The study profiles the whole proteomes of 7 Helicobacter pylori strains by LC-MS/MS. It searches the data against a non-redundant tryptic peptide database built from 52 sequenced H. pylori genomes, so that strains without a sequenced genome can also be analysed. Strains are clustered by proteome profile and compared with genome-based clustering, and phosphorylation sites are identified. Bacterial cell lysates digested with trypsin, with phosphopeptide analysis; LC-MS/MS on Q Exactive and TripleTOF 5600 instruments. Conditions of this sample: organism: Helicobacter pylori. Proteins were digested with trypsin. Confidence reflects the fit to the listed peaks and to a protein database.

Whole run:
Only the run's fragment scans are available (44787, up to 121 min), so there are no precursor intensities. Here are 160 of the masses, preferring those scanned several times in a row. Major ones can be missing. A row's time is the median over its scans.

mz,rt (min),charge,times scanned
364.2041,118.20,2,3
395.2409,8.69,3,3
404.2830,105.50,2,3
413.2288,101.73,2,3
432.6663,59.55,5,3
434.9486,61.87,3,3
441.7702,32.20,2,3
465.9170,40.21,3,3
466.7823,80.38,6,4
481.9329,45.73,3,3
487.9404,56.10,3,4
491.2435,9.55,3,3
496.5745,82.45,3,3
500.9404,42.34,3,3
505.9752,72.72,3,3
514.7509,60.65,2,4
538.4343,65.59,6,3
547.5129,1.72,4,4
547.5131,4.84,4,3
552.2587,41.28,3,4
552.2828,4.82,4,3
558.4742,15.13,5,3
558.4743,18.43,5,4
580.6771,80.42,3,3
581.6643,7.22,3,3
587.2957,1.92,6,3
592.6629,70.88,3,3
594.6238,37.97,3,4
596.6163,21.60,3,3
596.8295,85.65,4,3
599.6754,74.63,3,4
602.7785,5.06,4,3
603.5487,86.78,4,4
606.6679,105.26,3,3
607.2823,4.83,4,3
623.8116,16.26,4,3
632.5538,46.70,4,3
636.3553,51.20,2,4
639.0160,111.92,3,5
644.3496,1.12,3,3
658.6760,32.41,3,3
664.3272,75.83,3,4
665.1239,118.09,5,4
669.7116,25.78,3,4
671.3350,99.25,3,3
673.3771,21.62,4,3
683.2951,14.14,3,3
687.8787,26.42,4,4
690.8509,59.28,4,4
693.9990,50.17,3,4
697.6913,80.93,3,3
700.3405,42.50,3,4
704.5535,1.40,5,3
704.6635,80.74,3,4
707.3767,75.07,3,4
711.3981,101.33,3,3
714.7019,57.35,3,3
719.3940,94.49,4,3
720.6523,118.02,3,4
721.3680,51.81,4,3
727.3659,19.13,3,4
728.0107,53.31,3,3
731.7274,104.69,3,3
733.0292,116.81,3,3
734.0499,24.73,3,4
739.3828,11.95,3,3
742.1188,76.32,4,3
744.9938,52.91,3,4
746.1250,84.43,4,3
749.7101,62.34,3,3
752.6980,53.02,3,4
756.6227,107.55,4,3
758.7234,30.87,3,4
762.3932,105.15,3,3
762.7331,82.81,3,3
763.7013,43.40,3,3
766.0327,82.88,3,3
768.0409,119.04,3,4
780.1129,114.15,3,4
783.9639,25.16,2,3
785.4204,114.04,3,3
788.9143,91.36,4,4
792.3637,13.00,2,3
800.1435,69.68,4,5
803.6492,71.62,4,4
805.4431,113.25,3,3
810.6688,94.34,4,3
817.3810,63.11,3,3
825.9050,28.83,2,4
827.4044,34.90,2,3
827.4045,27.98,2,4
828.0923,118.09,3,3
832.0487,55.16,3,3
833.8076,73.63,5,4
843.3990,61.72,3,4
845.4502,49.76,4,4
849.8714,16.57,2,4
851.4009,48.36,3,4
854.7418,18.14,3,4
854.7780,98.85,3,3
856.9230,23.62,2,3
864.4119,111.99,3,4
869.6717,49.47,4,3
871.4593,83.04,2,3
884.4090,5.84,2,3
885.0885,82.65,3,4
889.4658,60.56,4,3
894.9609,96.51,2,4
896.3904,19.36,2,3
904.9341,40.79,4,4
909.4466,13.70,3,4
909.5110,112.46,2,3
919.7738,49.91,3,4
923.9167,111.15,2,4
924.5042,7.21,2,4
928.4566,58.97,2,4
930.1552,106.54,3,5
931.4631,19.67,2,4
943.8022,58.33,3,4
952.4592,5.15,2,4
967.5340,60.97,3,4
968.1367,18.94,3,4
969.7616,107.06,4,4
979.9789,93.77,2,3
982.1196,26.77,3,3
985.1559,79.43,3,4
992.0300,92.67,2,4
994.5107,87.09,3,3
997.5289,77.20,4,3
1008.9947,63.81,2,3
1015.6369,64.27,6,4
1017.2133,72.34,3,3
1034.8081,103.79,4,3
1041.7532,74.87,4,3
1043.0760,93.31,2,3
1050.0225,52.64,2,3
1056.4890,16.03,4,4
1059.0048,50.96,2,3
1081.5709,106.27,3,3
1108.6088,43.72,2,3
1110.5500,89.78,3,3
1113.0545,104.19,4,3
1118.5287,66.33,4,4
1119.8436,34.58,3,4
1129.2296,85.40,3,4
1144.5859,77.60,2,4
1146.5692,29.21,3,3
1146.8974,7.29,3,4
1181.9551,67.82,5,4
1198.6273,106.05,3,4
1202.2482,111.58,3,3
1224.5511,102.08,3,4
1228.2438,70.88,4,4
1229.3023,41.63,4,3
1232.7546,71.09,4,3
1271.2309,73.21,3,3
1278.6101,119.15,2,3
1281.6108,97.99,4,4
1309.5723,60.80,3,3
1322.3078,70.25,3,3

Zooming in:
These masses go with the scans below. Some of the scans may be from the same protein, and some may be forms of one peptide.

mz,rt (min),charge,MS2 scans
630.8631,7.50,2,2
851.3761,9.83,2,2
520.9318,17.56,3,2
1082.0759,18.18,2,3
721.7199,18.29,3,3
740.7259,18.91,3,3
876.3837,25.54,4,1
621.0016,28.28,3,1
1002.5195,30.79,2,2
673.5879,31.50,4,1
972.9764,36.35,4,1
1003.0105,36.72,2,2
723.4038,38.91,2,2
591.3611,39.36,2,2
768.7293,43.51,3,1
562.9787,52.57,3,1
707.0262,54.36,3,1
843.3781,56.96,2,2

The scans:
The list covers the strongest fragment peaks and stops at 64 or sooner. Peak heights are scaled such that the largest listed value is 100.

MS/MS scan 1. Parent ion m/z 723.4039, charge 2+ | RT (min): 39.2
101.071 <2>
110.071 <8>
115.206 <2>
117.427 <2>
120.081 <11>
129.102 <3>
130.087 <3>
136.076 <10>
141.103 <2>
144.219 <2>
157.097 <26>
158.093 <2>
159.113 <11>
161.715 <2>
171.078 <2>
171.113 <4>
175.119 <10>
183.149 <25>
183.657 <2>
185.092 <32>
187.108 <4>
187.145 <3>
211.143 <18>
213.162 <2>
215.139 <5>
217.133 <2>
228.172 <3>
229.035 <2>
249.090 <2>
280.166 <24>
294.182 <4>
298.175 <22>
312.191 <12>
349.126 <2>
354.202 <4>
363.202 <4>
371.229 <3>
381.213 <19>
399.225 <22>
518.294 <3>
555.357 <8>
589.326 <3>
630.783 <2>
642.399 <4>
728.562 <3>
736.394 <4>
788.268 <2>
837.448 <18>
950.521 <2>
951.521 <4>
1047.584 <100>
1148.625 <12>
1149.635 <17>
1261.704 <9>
Fragment matches: F immonium at 120.081, a2+ at 157.097, y1-NH3+ at 158.093, y1+ at 175.119, internal PL-CO at 183.149, b2+ at 185.092, internal LT-CO at 187.145, internal PL at 211.143, internal LT at 215.139, b3-H2O+ at 280.166, internal PLT-H2O at 294.182, b3+ at 298.175, internal PLT at 312.191, a4+ at 371.229, b4-H2O+ at 381.213, b4+ at 399.225, y4+ at 518.294, y5+ at 589.326, y6+ at 736.394, y7+ at 837.448, y8+ at 950.521, y9+ at 1047.584, y10+ at 1148.625, y11+ at 1261.704
Best match: SPLTPITFALTER (99%)
Source protein: Ferrochelatase (B0X69_00045, A0A4Y4XAY9)

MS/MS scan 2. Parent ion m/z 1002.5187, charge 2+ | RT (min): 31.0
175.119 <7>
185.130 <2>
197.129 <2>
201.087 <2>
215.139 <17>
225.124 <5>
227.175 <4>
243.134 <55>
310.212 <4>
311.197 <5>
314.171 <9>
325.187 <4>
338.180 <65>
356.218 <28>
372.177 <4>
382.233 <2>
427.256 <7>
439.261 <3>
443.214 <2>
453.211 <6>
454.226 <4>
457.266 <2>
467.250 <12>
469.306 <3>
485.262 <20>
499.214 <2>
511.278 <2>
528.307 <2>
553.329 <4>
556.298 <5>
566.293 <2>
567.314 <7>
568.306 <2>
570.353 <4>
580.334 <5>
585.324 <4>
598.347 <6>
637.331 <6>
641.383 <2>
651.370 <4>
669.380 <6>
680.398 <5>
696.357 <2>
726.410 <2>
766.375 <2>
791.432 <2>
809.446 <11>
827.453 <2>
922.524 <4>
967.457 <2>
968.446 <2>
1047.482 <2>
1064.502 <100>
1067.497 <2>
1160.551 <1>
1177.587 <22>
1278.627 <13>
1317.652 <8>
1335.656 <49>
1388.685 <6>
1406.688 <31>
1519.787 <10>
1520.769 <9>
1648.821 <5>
Fragment matches: y1+ at 175.119, internal LA at 185.130, internal EA at 201.087, a2+ at 215.139, b2-H2O+ at 225.124, internal LL at 227.175, b2+ at 243.134, internal ELA at 314.171, y2+ at 338.180, b3+ at 356.218, internal LELA at 427.256, y3+ at 453.211, a4+ at 457.266, b4-H2O+ at 467.250, internal LLEL at 469.306, b4+ at 485.262, internal PSNEA at 499.214, y4+ at 566.293, a5+ at 570.353, b5-H2O+ at 580.334, b5+ at 598.347, y5+ at 637.331, a6+ at 641.383, b6-H2O+ at 651.370, b6+ at 669.380, b7+ at 726.410, y6+ at 766.375, b8-H2O+ at 809.446, b8+ at 827.453, b9-H2O+ at 922.524, y8+ at 967.457, y9-NH3+ at 1047.482, y9+ at 1064.502, y10-NH3+ at 1160.551, y10+ at 1177.587, y11+ at 1278.627, y12-H2O+ at 1317.652, y12+ at 1335.656, y13-H2O+ at 1388.685, y13+ at 1406.688, y14+ at 1519.787, y15+ at 1648.821
Best match: ELLELAGTLPSNEAIDYR (99%)
Source protein: DUF1104 domain-containing protein (HPKE_08850, A0A7G1HTA1)

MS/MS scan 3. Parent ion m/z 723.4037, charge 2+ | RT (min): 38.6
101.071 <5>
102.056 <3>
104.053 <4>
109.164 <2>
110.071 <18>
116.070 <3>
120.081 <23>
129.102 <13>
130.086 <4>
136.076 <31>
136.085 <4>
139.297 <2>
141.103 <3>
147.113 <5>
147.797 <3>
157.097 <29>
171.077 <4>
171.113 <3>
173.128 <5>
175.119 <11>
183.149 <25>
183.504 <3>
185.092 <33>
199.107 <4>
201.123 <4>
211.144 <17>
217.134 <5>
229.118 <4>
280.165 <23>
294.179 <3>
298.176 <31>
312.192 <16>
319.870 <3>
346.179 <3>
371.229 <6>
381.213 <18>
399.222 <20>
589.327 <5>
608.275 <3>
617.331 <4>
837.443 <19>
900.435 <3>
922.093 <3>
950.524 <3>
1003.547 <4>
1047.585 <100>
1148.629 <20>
Same precursor as scan 1. Shared peaks include scan 1's b3+, b4+, y1+, y5+, y7+, y8+, y9+ and y10+.
Fragment matches: E immonium at 102.056, F immonium at 120.081, a2+ at 157.097, internal TP-CO at 171.113, y1+ at 175.119, internal PL-CO at 183.149, b2+ at 185.092, internal TP at 199.107, internal PL at 211.144, b3-H2O+ at 280.165, internal PLT-H2O at 294.179, b3+ at 298.176, internal PLT at 312.192, a4+ at 371.229, b4-H2O+ at 381.213, b4+ at 399.222, y5+ at 589.327, y7+ at 837.443, y8+ at 950.524, y9+ at 1047.585, y10+ at 1148.629
Best match: SPLTPITFALTER (99%)
Source protein: Ferrochelatase (B0X69_00045, A0A4Y4XAY9)

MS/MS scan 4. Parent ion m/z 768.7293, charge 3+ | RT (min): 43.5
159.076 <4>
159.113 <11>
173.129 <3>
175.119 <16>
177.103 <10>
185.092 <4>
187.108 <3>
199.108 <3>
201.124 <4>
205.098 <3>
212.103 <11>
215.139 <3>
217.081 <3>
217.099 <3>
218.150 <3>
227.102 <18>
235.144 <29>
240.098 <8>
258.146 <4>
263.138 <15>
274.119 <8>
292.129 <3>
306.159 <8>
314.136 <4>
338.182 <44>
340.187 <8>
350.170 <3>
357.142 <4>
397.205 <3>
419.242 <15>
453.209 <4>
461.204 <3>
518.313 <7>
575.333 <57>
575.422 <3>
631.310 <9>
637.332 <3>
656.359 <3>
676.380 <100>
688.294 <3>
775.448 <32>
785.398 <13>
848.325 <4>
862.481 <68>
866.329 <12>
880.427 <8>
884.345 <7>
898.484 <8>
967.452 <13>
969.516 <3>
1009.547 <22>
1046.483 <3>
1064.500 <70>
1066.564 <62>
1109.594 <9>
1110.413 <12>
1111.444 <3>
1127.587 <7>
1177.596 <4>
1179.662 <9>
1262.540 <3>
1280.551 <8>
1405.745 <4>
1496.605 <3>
Relative to scan 2, this peptide measures about 300.14 Da heavier. The peaks in common include scan 2's y1+, y2+, y3+, y5+, y8+, y9+ and y10+. Shifted by that mass: scan 2's b3+ to 656.359 (b5+ here), b4+ to 785.398 (b6+ here), b5+ to 898.484 (b7+ here), b6+ to 969.516 (b8+ here), b8+ to 1127.587 (b10+ here).
Fragment matches: y1+ at 175.119, b4-H2O++ at 263.138, y2+ at 338.182, y3+ at 453.209, y11-NH3++ at 631.310, y5+ at 637.332, b5+ at 656.359, b6+ at 785.398, y7+ at 880.427, b7+ at 898.484, y8+ at 967.452, b8+ at 969.516, y9-H2O+ at 1046.483, y9+ at 1064.500, y19++ at 1066.564, b10-H2O+ at 1109.594, b10+ at 1127.587, y10+ at 1177.596
Best match: [Carbamidomethyl]-DKELLELAGTLPSNEAIDYR (55%); or DK[Carbamidomethyl]ELLELAGTLPSNEAIDYR (15%); or D[Carbamidomethyl]KELLELAGTLPSNEAIDYR (10%); or DKE[Carbamidomethyl]LLELAGTLPSNEAIDYR (5%); or something else (15%)
Source protein: DUF1104 domain-containing protein (HPKE_08850, A0A7G1HTA1)

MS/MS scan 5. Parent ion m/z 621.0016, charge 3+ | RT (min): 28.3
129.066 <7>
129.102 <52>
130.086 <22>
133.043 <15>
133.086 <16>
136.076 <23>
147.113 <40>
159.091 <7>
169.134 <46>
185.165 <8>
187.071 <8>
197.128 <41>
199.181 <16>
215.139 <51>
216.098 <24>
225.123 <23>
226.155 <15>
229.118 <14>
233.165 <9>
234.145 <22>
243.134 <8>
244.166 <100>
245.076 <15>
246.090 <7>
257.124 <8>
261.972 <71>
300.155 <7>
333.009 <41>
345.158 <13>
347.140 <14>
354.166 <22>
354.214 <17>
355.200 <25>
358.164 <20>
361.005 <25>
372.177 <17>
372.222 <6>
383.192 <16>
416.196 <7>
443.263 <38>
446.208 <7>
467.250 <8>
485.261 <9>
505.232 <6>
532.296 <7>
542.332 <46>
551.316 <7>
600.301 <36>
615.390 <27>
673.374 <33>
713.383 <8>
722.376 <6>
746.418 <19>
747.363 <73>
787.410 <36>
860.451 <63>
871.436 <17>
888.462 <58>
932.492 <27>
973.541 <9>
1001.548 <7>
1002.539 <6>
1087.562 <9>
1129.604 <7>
Fragment matches: y1-H2O+ at 129.102, y1-NH3+ at 130.086, y1+ at 147.113, internal IT-H2O at 197.128, internal IT at 215.139, internal TN at 216.098, internal EL-H2O at 225.123, y2-H2O+ at 226.155, internal EL at 243.134, y2+ at 244.166, internal DE at 245.076, internal NM at 246.090, internal NMV at 345.158, internal TNM at 347.140, y3-H2O+ at 354.214, y3-NH3+ at 355.200, internal DEL at 358.164, y3+ at 372.222, internal NMVA at 416.196, y4+ at 443.263, internal TNMV at 446.208, internal DELF at 505.232, y5+ at 542.332, b5+ at 600.301, y6+ at 673.374, b6+ at 747.363, y7+ at 787.410, b7+ at 860.451, y8-NH3+ at 871.436, y8+ at 888.462, b8+ at 973.541, y9+ at 1001.548
Best match: NKDELFLITNMVAQPK (99%)
Source protein: MinD/ParA family protein (EC547_02230, A0AB37V046)

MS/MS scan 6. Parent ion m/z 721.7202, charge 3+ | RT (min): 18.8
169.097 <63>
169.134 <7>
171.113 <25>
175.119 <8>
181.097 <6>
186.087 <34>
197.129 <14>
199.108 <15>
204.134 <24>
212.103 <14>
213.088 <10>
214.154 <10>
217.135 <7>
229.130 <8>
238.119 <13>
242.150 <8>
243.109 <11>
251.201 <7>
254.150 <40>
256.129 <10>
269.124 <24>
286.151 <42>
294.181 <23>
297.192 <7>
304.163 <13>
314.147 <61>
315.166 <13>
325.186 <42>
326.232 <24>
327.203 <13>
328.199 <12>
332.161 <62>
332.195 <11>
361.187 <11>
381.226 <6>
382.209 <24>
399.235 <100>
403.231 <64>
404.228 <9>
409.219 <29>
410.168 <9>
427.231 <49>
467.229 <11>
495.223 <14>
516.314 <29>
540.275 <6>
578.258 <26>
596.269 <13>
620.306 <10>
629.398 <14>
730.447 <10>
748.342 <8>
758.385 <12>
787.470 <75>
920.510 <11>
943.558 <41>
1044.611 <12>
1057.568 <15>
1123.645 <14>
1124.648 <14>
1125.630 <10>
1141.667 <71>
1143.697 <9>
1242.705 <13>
Fragment matches: internal PA at 169.097, internal GI at 171.113, internal TP-H2O at 181.097, b3+ at 186.087, internal TP at 199.108, y2+ at 204.134, internal PTG-H2O at 238.119, internal AGI at 242.150, internal GGAG at 243.109, internal PTG at 256.129, a5+ at 286.151, b5+ at 314.147, y3-NH3+ at 315.166, internal PAY at 332.161, y3+ at 332.195, a6+ at 399.235, y4+ at 403.231, b6-H2O+ at 409.219, b6+ at 427.231, internal PAYY at 495.223, y5+ at 516.314, internal PAYYT at 596.269, y6+ at 629.398, y7+ at 730.447, b9+ at 758.385, y8+ at 787.470, y10+ at 943.558, y11+ at 1044.611, y12-H2O+ at 1123.645, y12-H2O+ M+1 at 1124.648, y12+ at 1141.667, y13+ at 1242.705
Best match: AGGAGIPAYYTPTGVGTLIAQGK (99%)
Source protein: Succinyl-CoA:3-ketoacid coenzyme A transferase subunit A (scoA, Q9ZLE3)

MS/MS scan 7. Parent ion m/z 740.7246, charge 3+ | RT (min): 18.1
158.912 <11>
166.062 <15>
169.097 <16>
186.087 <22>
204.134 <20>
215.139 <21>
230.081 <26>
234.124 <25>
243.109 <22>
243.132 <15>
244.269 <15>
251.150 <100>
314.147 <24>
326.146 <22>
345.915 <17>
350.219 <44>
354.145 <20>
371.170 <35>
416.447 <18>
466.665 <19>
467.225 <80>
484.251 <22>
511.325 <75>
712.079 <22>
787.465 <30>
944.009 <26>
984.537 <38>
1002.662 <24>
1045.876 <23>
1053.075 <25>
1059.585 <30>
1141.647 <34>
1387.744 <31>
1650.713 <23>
Fragment matches: b2+ at 186.087, y2+ at 204.134, b3+ at 243.109, b4+ at 314.147, b5+ at 371.170, b6+ at 484.251, y8+ at 787.465, y12+ at 1141.647, y14-H2O+ at 1387.744
Best match: [Carbamidomethyl]-AGGAGIPAYYTPTGVGTLIAQGK (40%); or something else (60%)
Source protein: Succinyl-CoA:3-ketoacid coenzyme A transferase subunit A (scoA, Q9ZLE3), if the peptide is right

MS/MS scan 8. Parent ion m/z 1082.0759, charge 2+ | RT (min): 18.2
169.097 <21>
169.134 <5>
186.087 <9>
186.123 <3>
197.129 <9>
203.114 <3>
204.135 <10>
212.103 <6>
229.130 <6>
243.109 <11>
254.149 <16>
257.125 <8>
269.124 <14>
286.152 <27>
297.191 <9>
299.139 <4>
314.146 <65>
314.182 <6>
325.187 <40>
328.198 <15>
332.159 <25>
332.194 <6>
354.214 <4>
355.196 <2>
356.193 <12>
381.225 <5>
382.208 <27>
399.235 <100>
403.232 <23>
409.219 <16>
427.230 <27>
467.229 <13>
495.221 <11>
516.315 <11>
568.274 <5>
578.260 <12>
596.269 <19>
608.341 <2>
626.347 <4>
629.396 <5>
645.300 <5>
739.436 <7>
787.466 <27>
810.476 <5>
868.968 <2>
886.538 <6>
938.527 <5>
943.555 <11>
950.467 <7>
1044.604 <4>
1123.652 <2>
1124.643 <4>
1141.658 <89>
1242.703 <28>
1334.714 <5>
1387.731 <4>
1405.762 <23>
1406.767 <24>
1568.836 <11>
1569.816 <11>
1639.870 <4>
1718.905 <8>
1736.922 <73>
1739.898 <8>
Same neutral mass as scan 6, at another charge. Recurring here: that scan's y4+, y5+, y6+, y8+, y10+, y11+, y12+ and y13+.
Fragment matches: internal PA at 169.097, b3+ at 186.087, y2-H2O+ at 186.123, y2+ at 204.135, a4+ at 229.130, internal GGAG at 243.109, b4+ at 257.125, a5+ at 286.152, b5+ at 314.146, y3-H2O+ at 314.182, internal PAY at 332.159, y3+ at 332.194, internal PTGV at 355.196, a6+ at 399.235, y4+ at 403.232, b6-H2O+ at 409.219, b6+ at 427.230, internal PAYY at 495.221, y5+ at 516.315, internal PAYYT at 596.269, y6+ at 629.396, y8+ at 787.466, y17++ at 868.968, y9+ at 886.538, y10+ at 943.555, y11+ at 1044.604, y12-H2O+ at 1123.652, y12-NH3+ at 1124.643, y12+ at 1141.658, y13+ at 1242.703, y14+ at 1405.762, y14+ M+1 at 1406.767, y15+ at 1568.836, y16+ at 1639.870, y17-H2O+ at 1718.905, y17+ at 1736.922
Best match: AGGAGIPAYYTPTGVGTLIAQGK (99%)
Source protein: Succinyl-CoA:3-ketoacid coenzyme A transferase subunit A (scoA, Q9ZLE3)

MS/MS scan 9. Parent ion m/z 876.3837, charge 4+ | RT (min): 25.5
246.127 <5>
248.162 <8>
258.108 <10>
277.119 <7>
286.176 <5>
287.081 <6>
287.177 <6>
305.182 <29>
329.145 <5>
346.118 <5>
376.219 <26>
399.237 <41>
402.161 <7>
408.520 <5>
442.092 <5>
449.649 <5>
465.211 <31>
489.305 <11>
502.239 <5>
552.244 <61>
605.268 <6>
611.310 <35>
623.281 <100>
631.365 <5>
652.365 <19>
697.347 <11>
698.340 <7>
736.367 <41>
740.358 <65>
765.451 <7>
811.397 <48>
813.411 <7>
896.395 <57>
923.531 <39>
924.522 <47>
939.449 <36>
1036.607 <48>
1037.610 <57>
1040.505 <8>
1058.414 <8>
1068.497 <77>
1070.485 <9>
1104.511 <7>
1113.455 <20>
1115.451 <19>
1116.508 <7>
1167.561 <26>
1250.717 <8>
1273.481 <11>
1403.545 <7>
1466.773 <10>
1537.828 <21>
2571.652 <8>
Fragment matches: y2+ at 248.162, internal QE at 258.108, internal FE at 277.119, y3+ at 305.182, internal EAQ at 329.145, b3+ at 399.237, y4+ at 465.211, y5+ at 552.244, y6-H2O+ at 605.268, b5+ at 611.310, y6+ at 623.281, y7+ at 736.367, b6+ at 740.358, b7+ at 811.397, y8+ at 896.395, b8+ at 939.449, a9+ at 1040.505, b9+ at 1068.497, y10+ at 1113.455, b10+ at 1167.561, y11+ at 1273.481
Best match: RIEPDEAQEVFELDRC[Carbamidomethyl]IEC[Carbamidomethyl]GC[Carbamidomethyl]C[Carbamidomethyl]IASC[Carbamidomethyl]GTK (99%)
Source protein: Fumarate reductase iron-sulfur subunit (frdB, A0A0B2EXE0)
Further peaks fit a co-eluting peptide: TIATDNVLGTLYLTQK (2+, m/z 875.98): b3+ at 286.176, y3+ at 376.219, y4+ at 489.305, y5+ at 652.365, y6+ at 765.451, y9+ at 1036.607

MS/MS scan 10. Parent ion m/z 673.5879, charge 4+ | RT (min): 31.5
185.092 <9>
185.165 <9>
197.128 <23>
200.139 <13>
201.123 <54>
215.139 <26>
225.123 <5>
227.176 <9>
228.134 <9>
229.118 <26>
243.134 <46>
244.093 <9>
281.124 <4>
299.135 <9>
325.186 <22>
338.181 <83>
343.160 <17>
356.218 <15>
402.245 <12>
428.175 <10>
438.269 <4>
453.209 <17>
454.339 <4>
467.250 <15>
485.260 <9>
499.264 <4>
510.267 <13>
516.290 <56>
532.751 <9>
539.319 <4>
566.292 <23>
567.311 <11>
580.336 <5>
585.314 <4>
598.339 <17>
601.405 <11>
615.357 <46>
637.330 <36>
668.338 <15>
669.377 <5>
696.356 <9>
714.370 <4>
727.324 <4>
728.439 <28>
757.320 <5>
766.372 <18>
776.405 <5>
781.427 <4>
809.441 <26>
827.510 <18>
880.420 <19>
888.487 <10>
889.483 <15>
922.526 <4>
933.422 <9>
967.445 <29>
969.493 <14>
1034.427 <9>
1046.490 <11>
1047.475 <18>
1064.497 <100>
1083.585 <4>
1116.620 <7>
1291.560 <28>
Fragment matches: a2+ at 201.123, internal GGI at 228.134, b2+ at 229.118, internal PSN-H2O at 281.124, internal PSN at 299.135, y4+ at 402.245, y5-NH3+ at 499.264, y5+ at 516.290, y6+ at 615.357, y7+ at 728.439, y8+ at 827.510, b11+ at 1291.560
Best match: DLADEYRGSFHPSNFQVLVNGGIR (90%)
Source protein: Uncharacterized protein (BIZ48_00040, A0A086RS75)

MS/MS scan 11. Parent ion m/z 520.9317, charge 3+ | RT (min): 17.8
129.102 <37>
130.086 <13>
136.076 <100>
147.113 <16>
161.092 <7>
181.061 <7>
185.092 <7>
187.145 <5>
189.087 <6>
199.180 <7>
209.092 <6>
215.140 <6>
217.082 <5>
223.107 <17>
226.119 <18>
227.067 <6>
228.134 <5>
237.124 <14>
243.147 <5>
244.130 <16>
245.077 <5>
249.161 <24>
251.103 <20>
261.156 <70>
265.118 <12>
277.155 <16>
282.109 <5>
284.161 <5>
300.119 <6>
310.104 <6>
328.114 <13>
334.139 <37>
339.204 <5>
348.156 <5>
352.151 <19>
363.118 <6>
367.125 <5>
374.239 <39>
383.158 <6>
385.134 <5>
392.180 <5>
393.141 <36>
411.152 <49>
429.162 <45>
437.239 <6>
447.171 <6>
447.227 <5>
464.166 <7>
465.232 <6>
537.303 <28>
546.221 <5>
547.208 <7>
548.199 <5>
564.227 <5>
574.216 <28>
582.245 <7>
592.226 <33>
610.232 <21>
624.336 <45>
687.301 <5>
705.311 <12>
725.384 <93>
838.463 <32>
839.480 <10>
Fragment matches: y1-H2O+ at 129.102, y1-NH3+ at 130.086, Y immonium at 136.076, y1+ at 147.113, internal TS-CO at 161.092, internal IT-CO at 187.145, internal TS at 189.087, internal IT at 215.140, a2+ at 217.082, internal SY-CO at 223.107, b2-H2O+ at 227.067, internal LN at 228.134, internal TY-CO at 237.124, y2-H2O+ at 243.147, y2-NH3+ at 244.130, b2+ at 245.077, internal YI-CO at 249.161, internal SY at 251.103, y2+ at 261.156, internal TY at 265.118, internal YI at 277.155, b3-H2O+ at 328.114, internal TSY-H2O at 334.139, internal TSY at 352.151, y3+ at 374.239, b4-H2O+ at 429.162, b4+ at 447.171, internal ITSY at 465.232, y4+ at 537.303, b5-H2O+ at 592.226, b5+ at 610.232, y5+ at 624.336, b6-H2O+ at 705.311, y6+ at 725.384, y7+ at 838.463
Best match: EDTTYIITSYLNK (99%)
Source protein: Pyruvate ferredoxin oxidoreductase (porG, O30648)

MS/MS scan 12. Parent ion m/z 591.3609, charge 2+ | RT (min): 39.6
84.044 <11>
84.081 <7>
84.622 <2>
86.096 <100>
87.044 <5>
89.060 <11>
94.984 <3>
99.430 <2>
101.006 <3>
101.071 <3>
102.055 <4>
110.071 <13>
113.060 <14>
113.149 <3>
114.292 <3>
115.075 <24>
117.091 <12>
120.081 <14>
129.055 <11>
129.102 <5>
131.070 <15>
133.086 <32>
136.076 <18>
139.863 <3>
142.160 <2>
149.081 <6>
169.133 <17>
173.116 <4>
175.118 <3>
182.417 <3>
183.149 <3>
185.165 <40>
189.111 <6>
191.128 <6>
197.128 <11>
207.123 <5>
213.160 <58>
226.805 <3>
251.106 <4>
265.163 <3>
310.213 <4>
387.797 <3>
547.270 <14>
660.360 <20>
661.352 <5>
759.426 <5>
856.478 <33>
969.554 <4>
Fragment matches: K-NH3 immonium at 84.081, L/I immonium at 86.096, y1-H2O+ at 129.102, internal PV-CO at 169.133, a2+ at 185.165, internal PV at 197.128, b2+ at 213.160, internal LPV at 310.213, y5+ at 547.270, y6+ at 660.360, y7+ at 759.426, y8+ at 856.478, y9+ at 969.554
Best match: VLLPVIGDLDK (99%)
Source protein: Putative zinc metalloprotease HP_0258 (HP_0258, P56136)

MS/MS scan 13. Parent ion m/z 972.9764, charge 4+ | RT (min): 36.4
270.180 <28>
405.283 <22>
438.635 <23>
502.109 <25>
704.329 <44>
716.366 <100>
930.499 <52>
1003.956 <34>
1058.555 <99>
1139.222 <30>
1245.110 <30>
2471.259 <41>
Fragment matches: b6+ at 704.329, y6+ at 716.366, y8+ at 930.499, y9+ at 1058.555
Best match: KNNPYSPQGIETNYYLNQSTYNQIQTINQELGR (60%); or something else (40%)
Source protein: SabA N-terminal extracellular adhesion domain-containing protein (DB721_03950, A0A7Z6SSZ4), if the peptide is right

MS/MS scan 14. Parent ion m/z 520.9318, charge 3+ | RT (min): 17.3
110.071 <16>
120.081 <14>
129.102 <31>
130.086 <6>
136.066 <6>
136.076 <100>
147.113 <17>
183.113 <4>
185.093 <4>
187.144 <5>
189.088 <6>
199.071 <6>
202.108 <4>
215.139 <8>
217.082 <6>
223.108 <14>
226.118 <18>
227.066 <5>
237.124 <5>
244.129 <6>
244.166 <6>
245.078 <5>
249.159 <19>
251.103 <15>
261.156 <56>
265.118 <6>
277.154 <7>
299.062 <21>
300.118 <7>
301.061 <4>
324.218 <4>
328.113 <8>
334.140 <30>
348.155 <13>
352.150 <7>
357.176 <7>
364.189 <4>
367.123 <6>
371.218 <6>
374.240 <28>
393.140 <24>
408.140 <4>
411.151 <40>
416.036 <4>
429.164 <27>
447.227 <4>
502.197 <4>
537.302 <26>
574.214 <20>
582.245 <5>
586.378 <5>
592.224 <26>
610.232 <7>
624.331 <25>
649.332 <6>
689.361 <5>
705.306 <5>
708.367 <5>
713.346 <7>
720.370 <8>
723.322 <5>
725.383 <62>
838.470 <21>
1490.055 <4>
Same precursor as scan 11. Recurring here: scan 11's b5+, y1+, y2+, y3+, y4+, y5+, y6+ and y7+.
Fragment matches: y1-H2O+ at 129.102, y1-NH3+ at 130.086, Y immonium at 136.076, y1+ at 147.113, internal IT-CO at 187.144, internal TS at 189.088, internal IT at 215.139, a2+ at 217.082, internal SY-CO at 223.108, b2-H2O+ at 227.066, internal TY-CO at 237.124, y2-NH3+ at 244.129, b2+ at 245.078, internal YI-CO at 249.159, internal SY at 251.103, y2+ at 261.156, internal TY at 265.118, internal YI at 277.154, b3-H2O+ at 328.113, internal TSY-H2O at 334.140, internal TSY at 352.150, internal SYL at 364.189, y3+ at 374.240, b4-H2O+ at 429.164, y4+ at 537.302, b5-H2O+ at 592.224, b5+ at 610.232, y5+ at 624.331, b6-H2O+ at 705.306, y6-NH3+ at 708.367, b6+ at 723.322, y6+ at 725.383, y7+ at 838.470
Best match: EDTTYIITSYLNK (99%)
Source protein: Pyruvate ferredoxin oxidoreductase (porG, O30648)

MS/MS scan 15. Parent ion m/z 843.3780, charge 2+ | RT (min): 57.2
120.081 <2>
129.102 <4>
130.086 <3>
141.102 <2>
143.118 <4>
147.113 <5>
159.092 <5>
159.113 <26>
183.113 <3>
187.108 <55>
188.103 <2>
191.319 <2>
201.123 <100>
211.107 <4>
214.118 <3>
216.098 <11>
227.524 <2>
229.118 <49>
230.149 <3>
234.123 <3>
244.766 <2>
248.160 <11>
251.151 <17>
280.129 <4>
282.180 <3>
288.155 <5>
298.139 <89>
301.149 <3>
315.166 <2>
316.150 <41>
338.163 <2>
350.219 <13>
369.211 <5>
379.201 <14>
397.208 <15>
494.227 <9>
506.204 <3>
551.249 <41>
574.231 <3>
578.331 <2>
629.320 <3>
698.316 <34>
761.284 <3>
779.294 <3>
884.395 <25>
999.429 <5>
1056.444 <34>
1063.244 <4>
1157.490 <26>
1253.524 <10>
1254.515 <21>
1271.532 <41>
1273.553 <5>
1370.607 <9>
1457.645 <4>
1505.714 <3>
Fragment matches: F immonium at 120.081, y1-H2O+ at 129.102, y1-NH3+ at 130.086, y1+ at 147.113, W immonium at 159.092, internal SV-CO at 159.113, internal SV at 187.108, internal NT-CO at 188.103, a2+ at 201.123, b2-H2O+ at 211.107, internal VN at 214.118, internal NT at 216.098, b2+ at 229.118, y2-H2O+ at 230.149, y2+ at 248.160, a3+ at 288.155, b3-H2O+ at 298.139, internal SVN at 301.149, internal VNT at 315.166, b3+ at 316.150, y3+ at 379.201, b4-H2O+ at 397.208, y4+ at 494.227, internal GDWF at 506.204, y5+ at 551.249, y6+ at 698.316, y7+ at 884.395, y8+ at 999.429, y9+ at 1056.444, y10+ at 1157.490, y11-H2O+ at 1253.524, y11-NH3+ at 1254.515, y11+ at 1271.532, y12+ at 1370.607, y13+ at 1457.645
Best match: DLSVNTGDWFGDMTK (99%)
Source protein: a variant or close relative of Fumarate reductase iron-sulfur subunit (frdB, A0A0B2EXE0)

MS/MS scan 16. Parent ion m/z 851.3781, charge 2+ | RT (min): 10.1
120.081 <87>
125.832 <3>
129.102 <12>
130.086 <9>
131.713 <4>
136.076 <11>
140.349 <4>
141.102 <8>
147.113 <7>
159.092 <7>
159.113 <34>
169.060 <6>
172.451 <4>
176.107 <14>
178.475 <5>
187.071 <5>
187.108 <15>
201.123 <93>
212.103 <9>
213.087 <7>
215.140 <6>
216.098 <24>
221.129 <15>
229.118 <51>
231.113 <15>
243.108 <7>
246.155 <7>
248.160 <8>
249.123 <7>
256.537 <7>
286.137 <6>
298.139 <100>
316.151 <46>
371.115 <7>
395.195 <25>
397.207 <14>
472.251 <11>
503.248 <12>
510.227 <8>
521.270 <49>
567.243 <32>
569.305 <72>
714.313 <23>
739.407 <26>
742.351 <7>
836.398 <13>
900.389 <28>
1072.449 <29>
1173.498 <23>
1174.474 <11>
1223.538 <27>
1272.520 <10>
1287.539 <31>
Compared with scan 15, the neutral mass is about 16.00 Da heavier. Shared peaks include scan 15's b2+, b3+, y1+ and y2+. Moved by the same mass: that scan's y3+ to 395.195, y4+ to 510.227, y5+ to 567.243, y6+ to 714.313, y7+ to 900.389.
Fragment matches: F immonium at 120.081, y1-H2O+ at 129.102, y1-NH3+ at 130.086, y1+ at 147.113, W immonium at 159.092, internal SV-CO at 159.113, internal SV at 187.108, a2+ at 201.123, internal NT at 216.098, b2+ at 229.118, y2+ at 248.160, b3-H2O+ at 298.139, b3+ at 316.151, y3+ at 395.195, b4-H2O+ at 397.207, y5-CH4SO+ at 503.248, y4+ at 510.227, y5+ at 567.243, y6+ at 714.313, y7-CH4SO+ at 836.398, y7+ at 900.389, y9+ at 1072.449, y10+ at 1173.498, y11-CH4SO+ at 1223.538, y11+ at 1287.539
Best match: DLSVNTGDWFGDM[Oxidation]TK (99%)
Source protein: a variant or close relative of Fumarate reductase iron-sulfur subunit (frdB, A0A0B2EXE0)

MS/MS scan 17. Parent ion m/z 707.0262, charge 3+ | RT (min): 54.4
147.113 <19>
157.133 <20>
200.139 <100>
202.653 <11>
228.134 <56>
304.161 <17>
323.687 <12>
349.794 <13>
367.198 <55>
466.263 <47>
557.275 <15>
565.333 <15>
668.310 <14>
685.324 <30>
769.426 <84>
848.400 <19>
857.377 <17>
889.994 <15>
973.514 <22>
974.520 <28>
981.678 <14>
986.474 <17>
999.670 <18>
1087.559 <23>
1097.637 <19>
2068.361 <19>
Fragment matches: y1+ at 147.113, a2+ at 200.139, b2+ at 228.134, y3+ at 367.198, y4+ at 466.263, b5+ at 557.275, y5+ at 565.333, b6-NH3+ at 668.310, b6+ at 685.324, y7+ at 769.426, b7+ at 848.400, y9+ at 973.514, y10+ at 1087.559
Best match: [Carbamidomethyl]-GLSNQQYAINGFGFVVGYK (70%); or something else (30%)
Source protein: Uncharacterized protein (BIZ48_00040, A0A086RS75), if the peptide is right

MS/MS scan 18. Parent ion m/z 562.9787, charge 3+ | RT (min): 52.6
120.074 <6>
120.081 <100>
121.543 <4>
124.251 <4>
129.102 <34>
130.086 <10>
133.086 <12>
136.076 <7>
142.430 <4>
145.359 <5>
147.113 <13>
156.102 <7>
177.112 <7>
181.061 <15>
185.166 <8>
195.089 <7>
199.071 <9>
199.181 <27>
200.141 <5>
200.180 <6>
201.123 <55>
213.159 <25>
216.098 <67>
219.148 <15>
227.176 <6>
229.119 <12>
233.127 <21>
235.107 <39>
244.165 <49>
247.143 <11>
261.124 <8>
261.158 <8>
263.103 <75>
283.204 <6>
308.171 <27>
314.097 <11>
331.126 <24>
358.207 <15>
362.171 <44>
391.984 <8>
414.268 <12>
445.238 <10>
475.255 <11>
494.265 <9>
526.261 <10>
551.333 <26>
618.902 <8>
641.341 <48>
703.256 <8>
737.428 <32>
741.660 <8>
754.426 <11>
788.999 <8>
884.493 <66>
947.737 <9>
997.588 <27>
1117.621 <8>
Fragment matches: F immonium at 120.081, y1-H2O+ at 129.102, y1-NH3+ at 130.086, y1+ at 147.113, b2-NH3+ at 199.071, b2+ at 216.098, y2+ at 244.165, internal HGL at 308.171, b3-NH3+ at 314.097, b3+ at 331.126, internal DFV at 362.171, y4+ at 414.268, internal DFVL at 475.255, y5+ at 551.333, y7+ at 737.428, y8+ at 884.493, y9+ at 997.588
Best match: SQDFVLIFSVHGLPK (99%)
Source protein: Ferrochelatase (B0X69_00045, A0A4Y4XAY9)

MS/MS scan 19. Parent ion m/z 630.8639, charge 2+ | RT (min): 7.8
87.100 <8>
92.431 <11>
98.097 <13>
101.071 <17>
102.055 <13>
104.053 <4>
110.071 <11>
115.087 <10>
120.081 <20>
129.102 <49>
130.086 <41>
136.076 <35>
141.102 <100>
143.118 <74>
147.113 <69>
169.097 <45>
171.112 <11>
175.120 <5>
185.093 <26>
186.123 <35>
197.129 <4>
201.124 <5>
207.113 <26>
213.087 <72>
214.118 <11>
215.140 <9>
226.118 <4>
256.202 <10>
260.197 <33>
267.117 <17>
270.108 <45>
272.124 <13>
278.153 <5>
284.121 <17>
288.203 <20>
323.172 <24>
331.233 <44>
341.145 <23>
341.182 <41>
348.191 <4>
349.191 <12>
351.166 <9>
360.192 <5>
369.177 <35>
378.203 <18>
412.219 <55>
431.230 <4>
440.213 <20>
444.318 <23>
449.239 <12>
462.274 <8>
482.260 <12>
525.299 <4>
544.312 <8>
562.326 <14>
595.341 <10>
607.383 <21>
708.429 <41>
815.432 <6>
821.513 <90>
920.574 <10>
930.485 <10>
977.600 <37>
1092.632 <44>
Fragment matches: y1-H2O+ at 129.102, y1-NH3+ at 130.086, Y immonium at 136.076, a2+ at 141.102, y1+ at 147.113, b2+ at 169.097, internal PD-CO at 185.093, internal LT-H2O at 197.129, internal PD at 213.087, internal LT at 215.140, y2+ at 260.197, internal PDG at 270.108, internal DGV at 272.124, b3+ at 284.121, y3+ at 331.233, b4+ at 341.145, internal YIA at 348.191, internal LTY-H2O at 360.192, internal PDGV at 369.177, internal LTY at 378.203, a5+ at 412.219, b5+ at 440.213, y4+ at 444.318, internal TYIA at 449.239, internal PDGVL at 482.260, y11++ at 595.341, y5+ at 607.383, y6+ at 708.429, y7+ at 821.513, y8+ at 920.574, b9+ at 930.485, y9+ at 977.600, y10+ at 1092.632
Best match: APDGVLTYIALK (99%)
Source protein: Jag N-terminal domain-containing protein (HG562_07200, A0AAE7TRW1)

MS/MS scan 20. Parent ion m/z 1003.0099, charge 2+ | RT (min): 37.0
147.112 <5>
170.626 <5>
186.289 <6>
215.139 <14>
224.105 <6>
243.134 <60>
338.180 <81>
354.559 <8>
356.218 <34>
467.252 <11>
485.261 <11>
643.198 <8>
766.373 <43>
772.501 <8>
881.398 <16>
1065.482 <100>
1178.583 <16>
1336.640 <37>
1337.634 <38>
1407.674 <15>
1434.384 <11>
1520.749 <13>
Relative to scan 2, this peptide measures about 0.98 Da heavier. Shared peaks include that scan's b2+, b3+, b4+, y2+ and y6+. Shifted by that mass: scan 2's y9+ to 1065.482, y10+ to 1178.583, y12+ to 1336.640, y13+ to 1407.674, y14+ to 1520.749.
Fragment matches: a2+ at 215.139, b2+ at 243.134, y2+ at 338.180, b3+ at 356.218, b4-H2O+ at 467.252, b4+ at 485.261, y6+ at 766.373, y7+ at 881.398, y9+ at 1065.482, y10+ at 1178.583, y12+ at 1336.640, y12+ M+1 at 1337.634, y13+ at 1407.674, y14+ at 1520.749
Best match: ELLELAGTLPSN[Deamidated]EAIDYR (99%)
Source protein: DUF1104 domain-containing protein (HPKE_08850, A0A7G1HTA1)

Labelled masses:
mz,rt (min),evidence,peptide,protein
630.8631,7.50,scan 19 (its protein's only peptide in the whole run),APDGVLTYIALK,Jag N-terminal domain-containing protein (A0AAE7TRW1) (rests on one peptide)
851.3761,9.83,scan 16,DLSVNTGDWFGDM[Oxidation]TK,a variant or close relative of frdB
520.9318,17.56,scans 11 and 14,EDTTYIITSYLNK,porG
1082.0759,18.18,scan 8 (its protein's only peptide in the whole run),AGGAGIPAYYTPTGVGTLIAQGK,scoA (rests on one peptide)
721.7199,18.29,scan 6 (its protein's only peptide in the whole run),AGGAGIPAYYTPTGVGTLIAQGK,scoA (rests on one peptide)
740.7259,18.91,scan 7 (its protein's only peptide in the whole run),[Carbamidomethyl]-AGGAGIPAYYTPTGVGTLIAQGK (only a guess),"scoA, if the peptide is right (rests on one peptide)"
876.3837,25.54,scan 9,RIEPDEAQEVFELDRC[Carbamidomethyl]IEC[Carbamidomethyl]GC[Carbamidomethyl]C[Carbamidomethyl]IASC[Carbamidomethyl]GTK,frdB
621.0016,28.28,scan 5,NKDELFLITNMVAQPK,MinD/ParA family protein (A0AB37V046)
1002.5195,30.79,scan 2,ELLELAGTLPSNEAIDYR,DUF1104 domain-containing protein (A0A7G1HTA1)
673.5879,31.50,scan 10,DLADEYRGSFHPSNFQVLVNGGIR,Uncharacterized protein (A0A086RS75)
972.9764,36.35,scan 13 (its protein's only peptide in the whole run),KNNPYSPQGIETNYYLNQSTYNQIQTINQELGR (uncertain),"SabA N-terminal extracellular adhesion domain-containing protein (A0A7Z6SSZ4), if the peptide is right (rests on one peptide)"
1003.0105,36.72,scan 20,ELLELAGTLPSN[Deamidated]EAIDYR,DUF1104 domain-containing protein (A0A7G1HTA1)
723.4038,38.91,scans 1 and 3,SPLTPITFALTER,Ferrochelatase (A0A4Y4XAY9)
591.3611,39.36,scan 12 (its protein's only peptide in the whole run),VLLPVIGDLDK,HP_0258 (rests on one peptide)
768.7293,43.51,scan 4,[Carbamidomethyl]-DKELLELAGTLPSNEAIDYR (site uncertain),DUF1104 domain-containing protein (A0A7G1HTA1)
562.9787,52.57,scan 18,SQDFVLIFSVHGLPK,Ferrochelatase (A0A4Y4XAY9)
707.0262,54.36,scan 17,[Carbamidomethyl]-GLSNQQYAINGFGFVVGYK (uncertain),"Uncharacterized protein (A0A086RS75), if the peptide is right"
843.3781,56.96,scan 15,DLSVNTGDWFGDMTK,a variant or close relative of frdB

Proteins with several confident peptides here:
- Scans 1, 3 and 18: 2 peptides of Ferrochelatase (B0X69_00045, A0A4Y4XAY9). These scans cover residues 54-66 and 166-180 of its 304 residues.
- Scans 2, 4 and 20: 2 peptides of DUF1104 domain-containing protein (HPKE_08850, A0A7G1HTA1). These scans cover residues 28-47 of its 140 residues.
- Scans 9, 15 and 16: 2 peptides of Fumarate reductase iron-sulfur subunit (frdB, A0A0B2EXE0) or of its close relatives.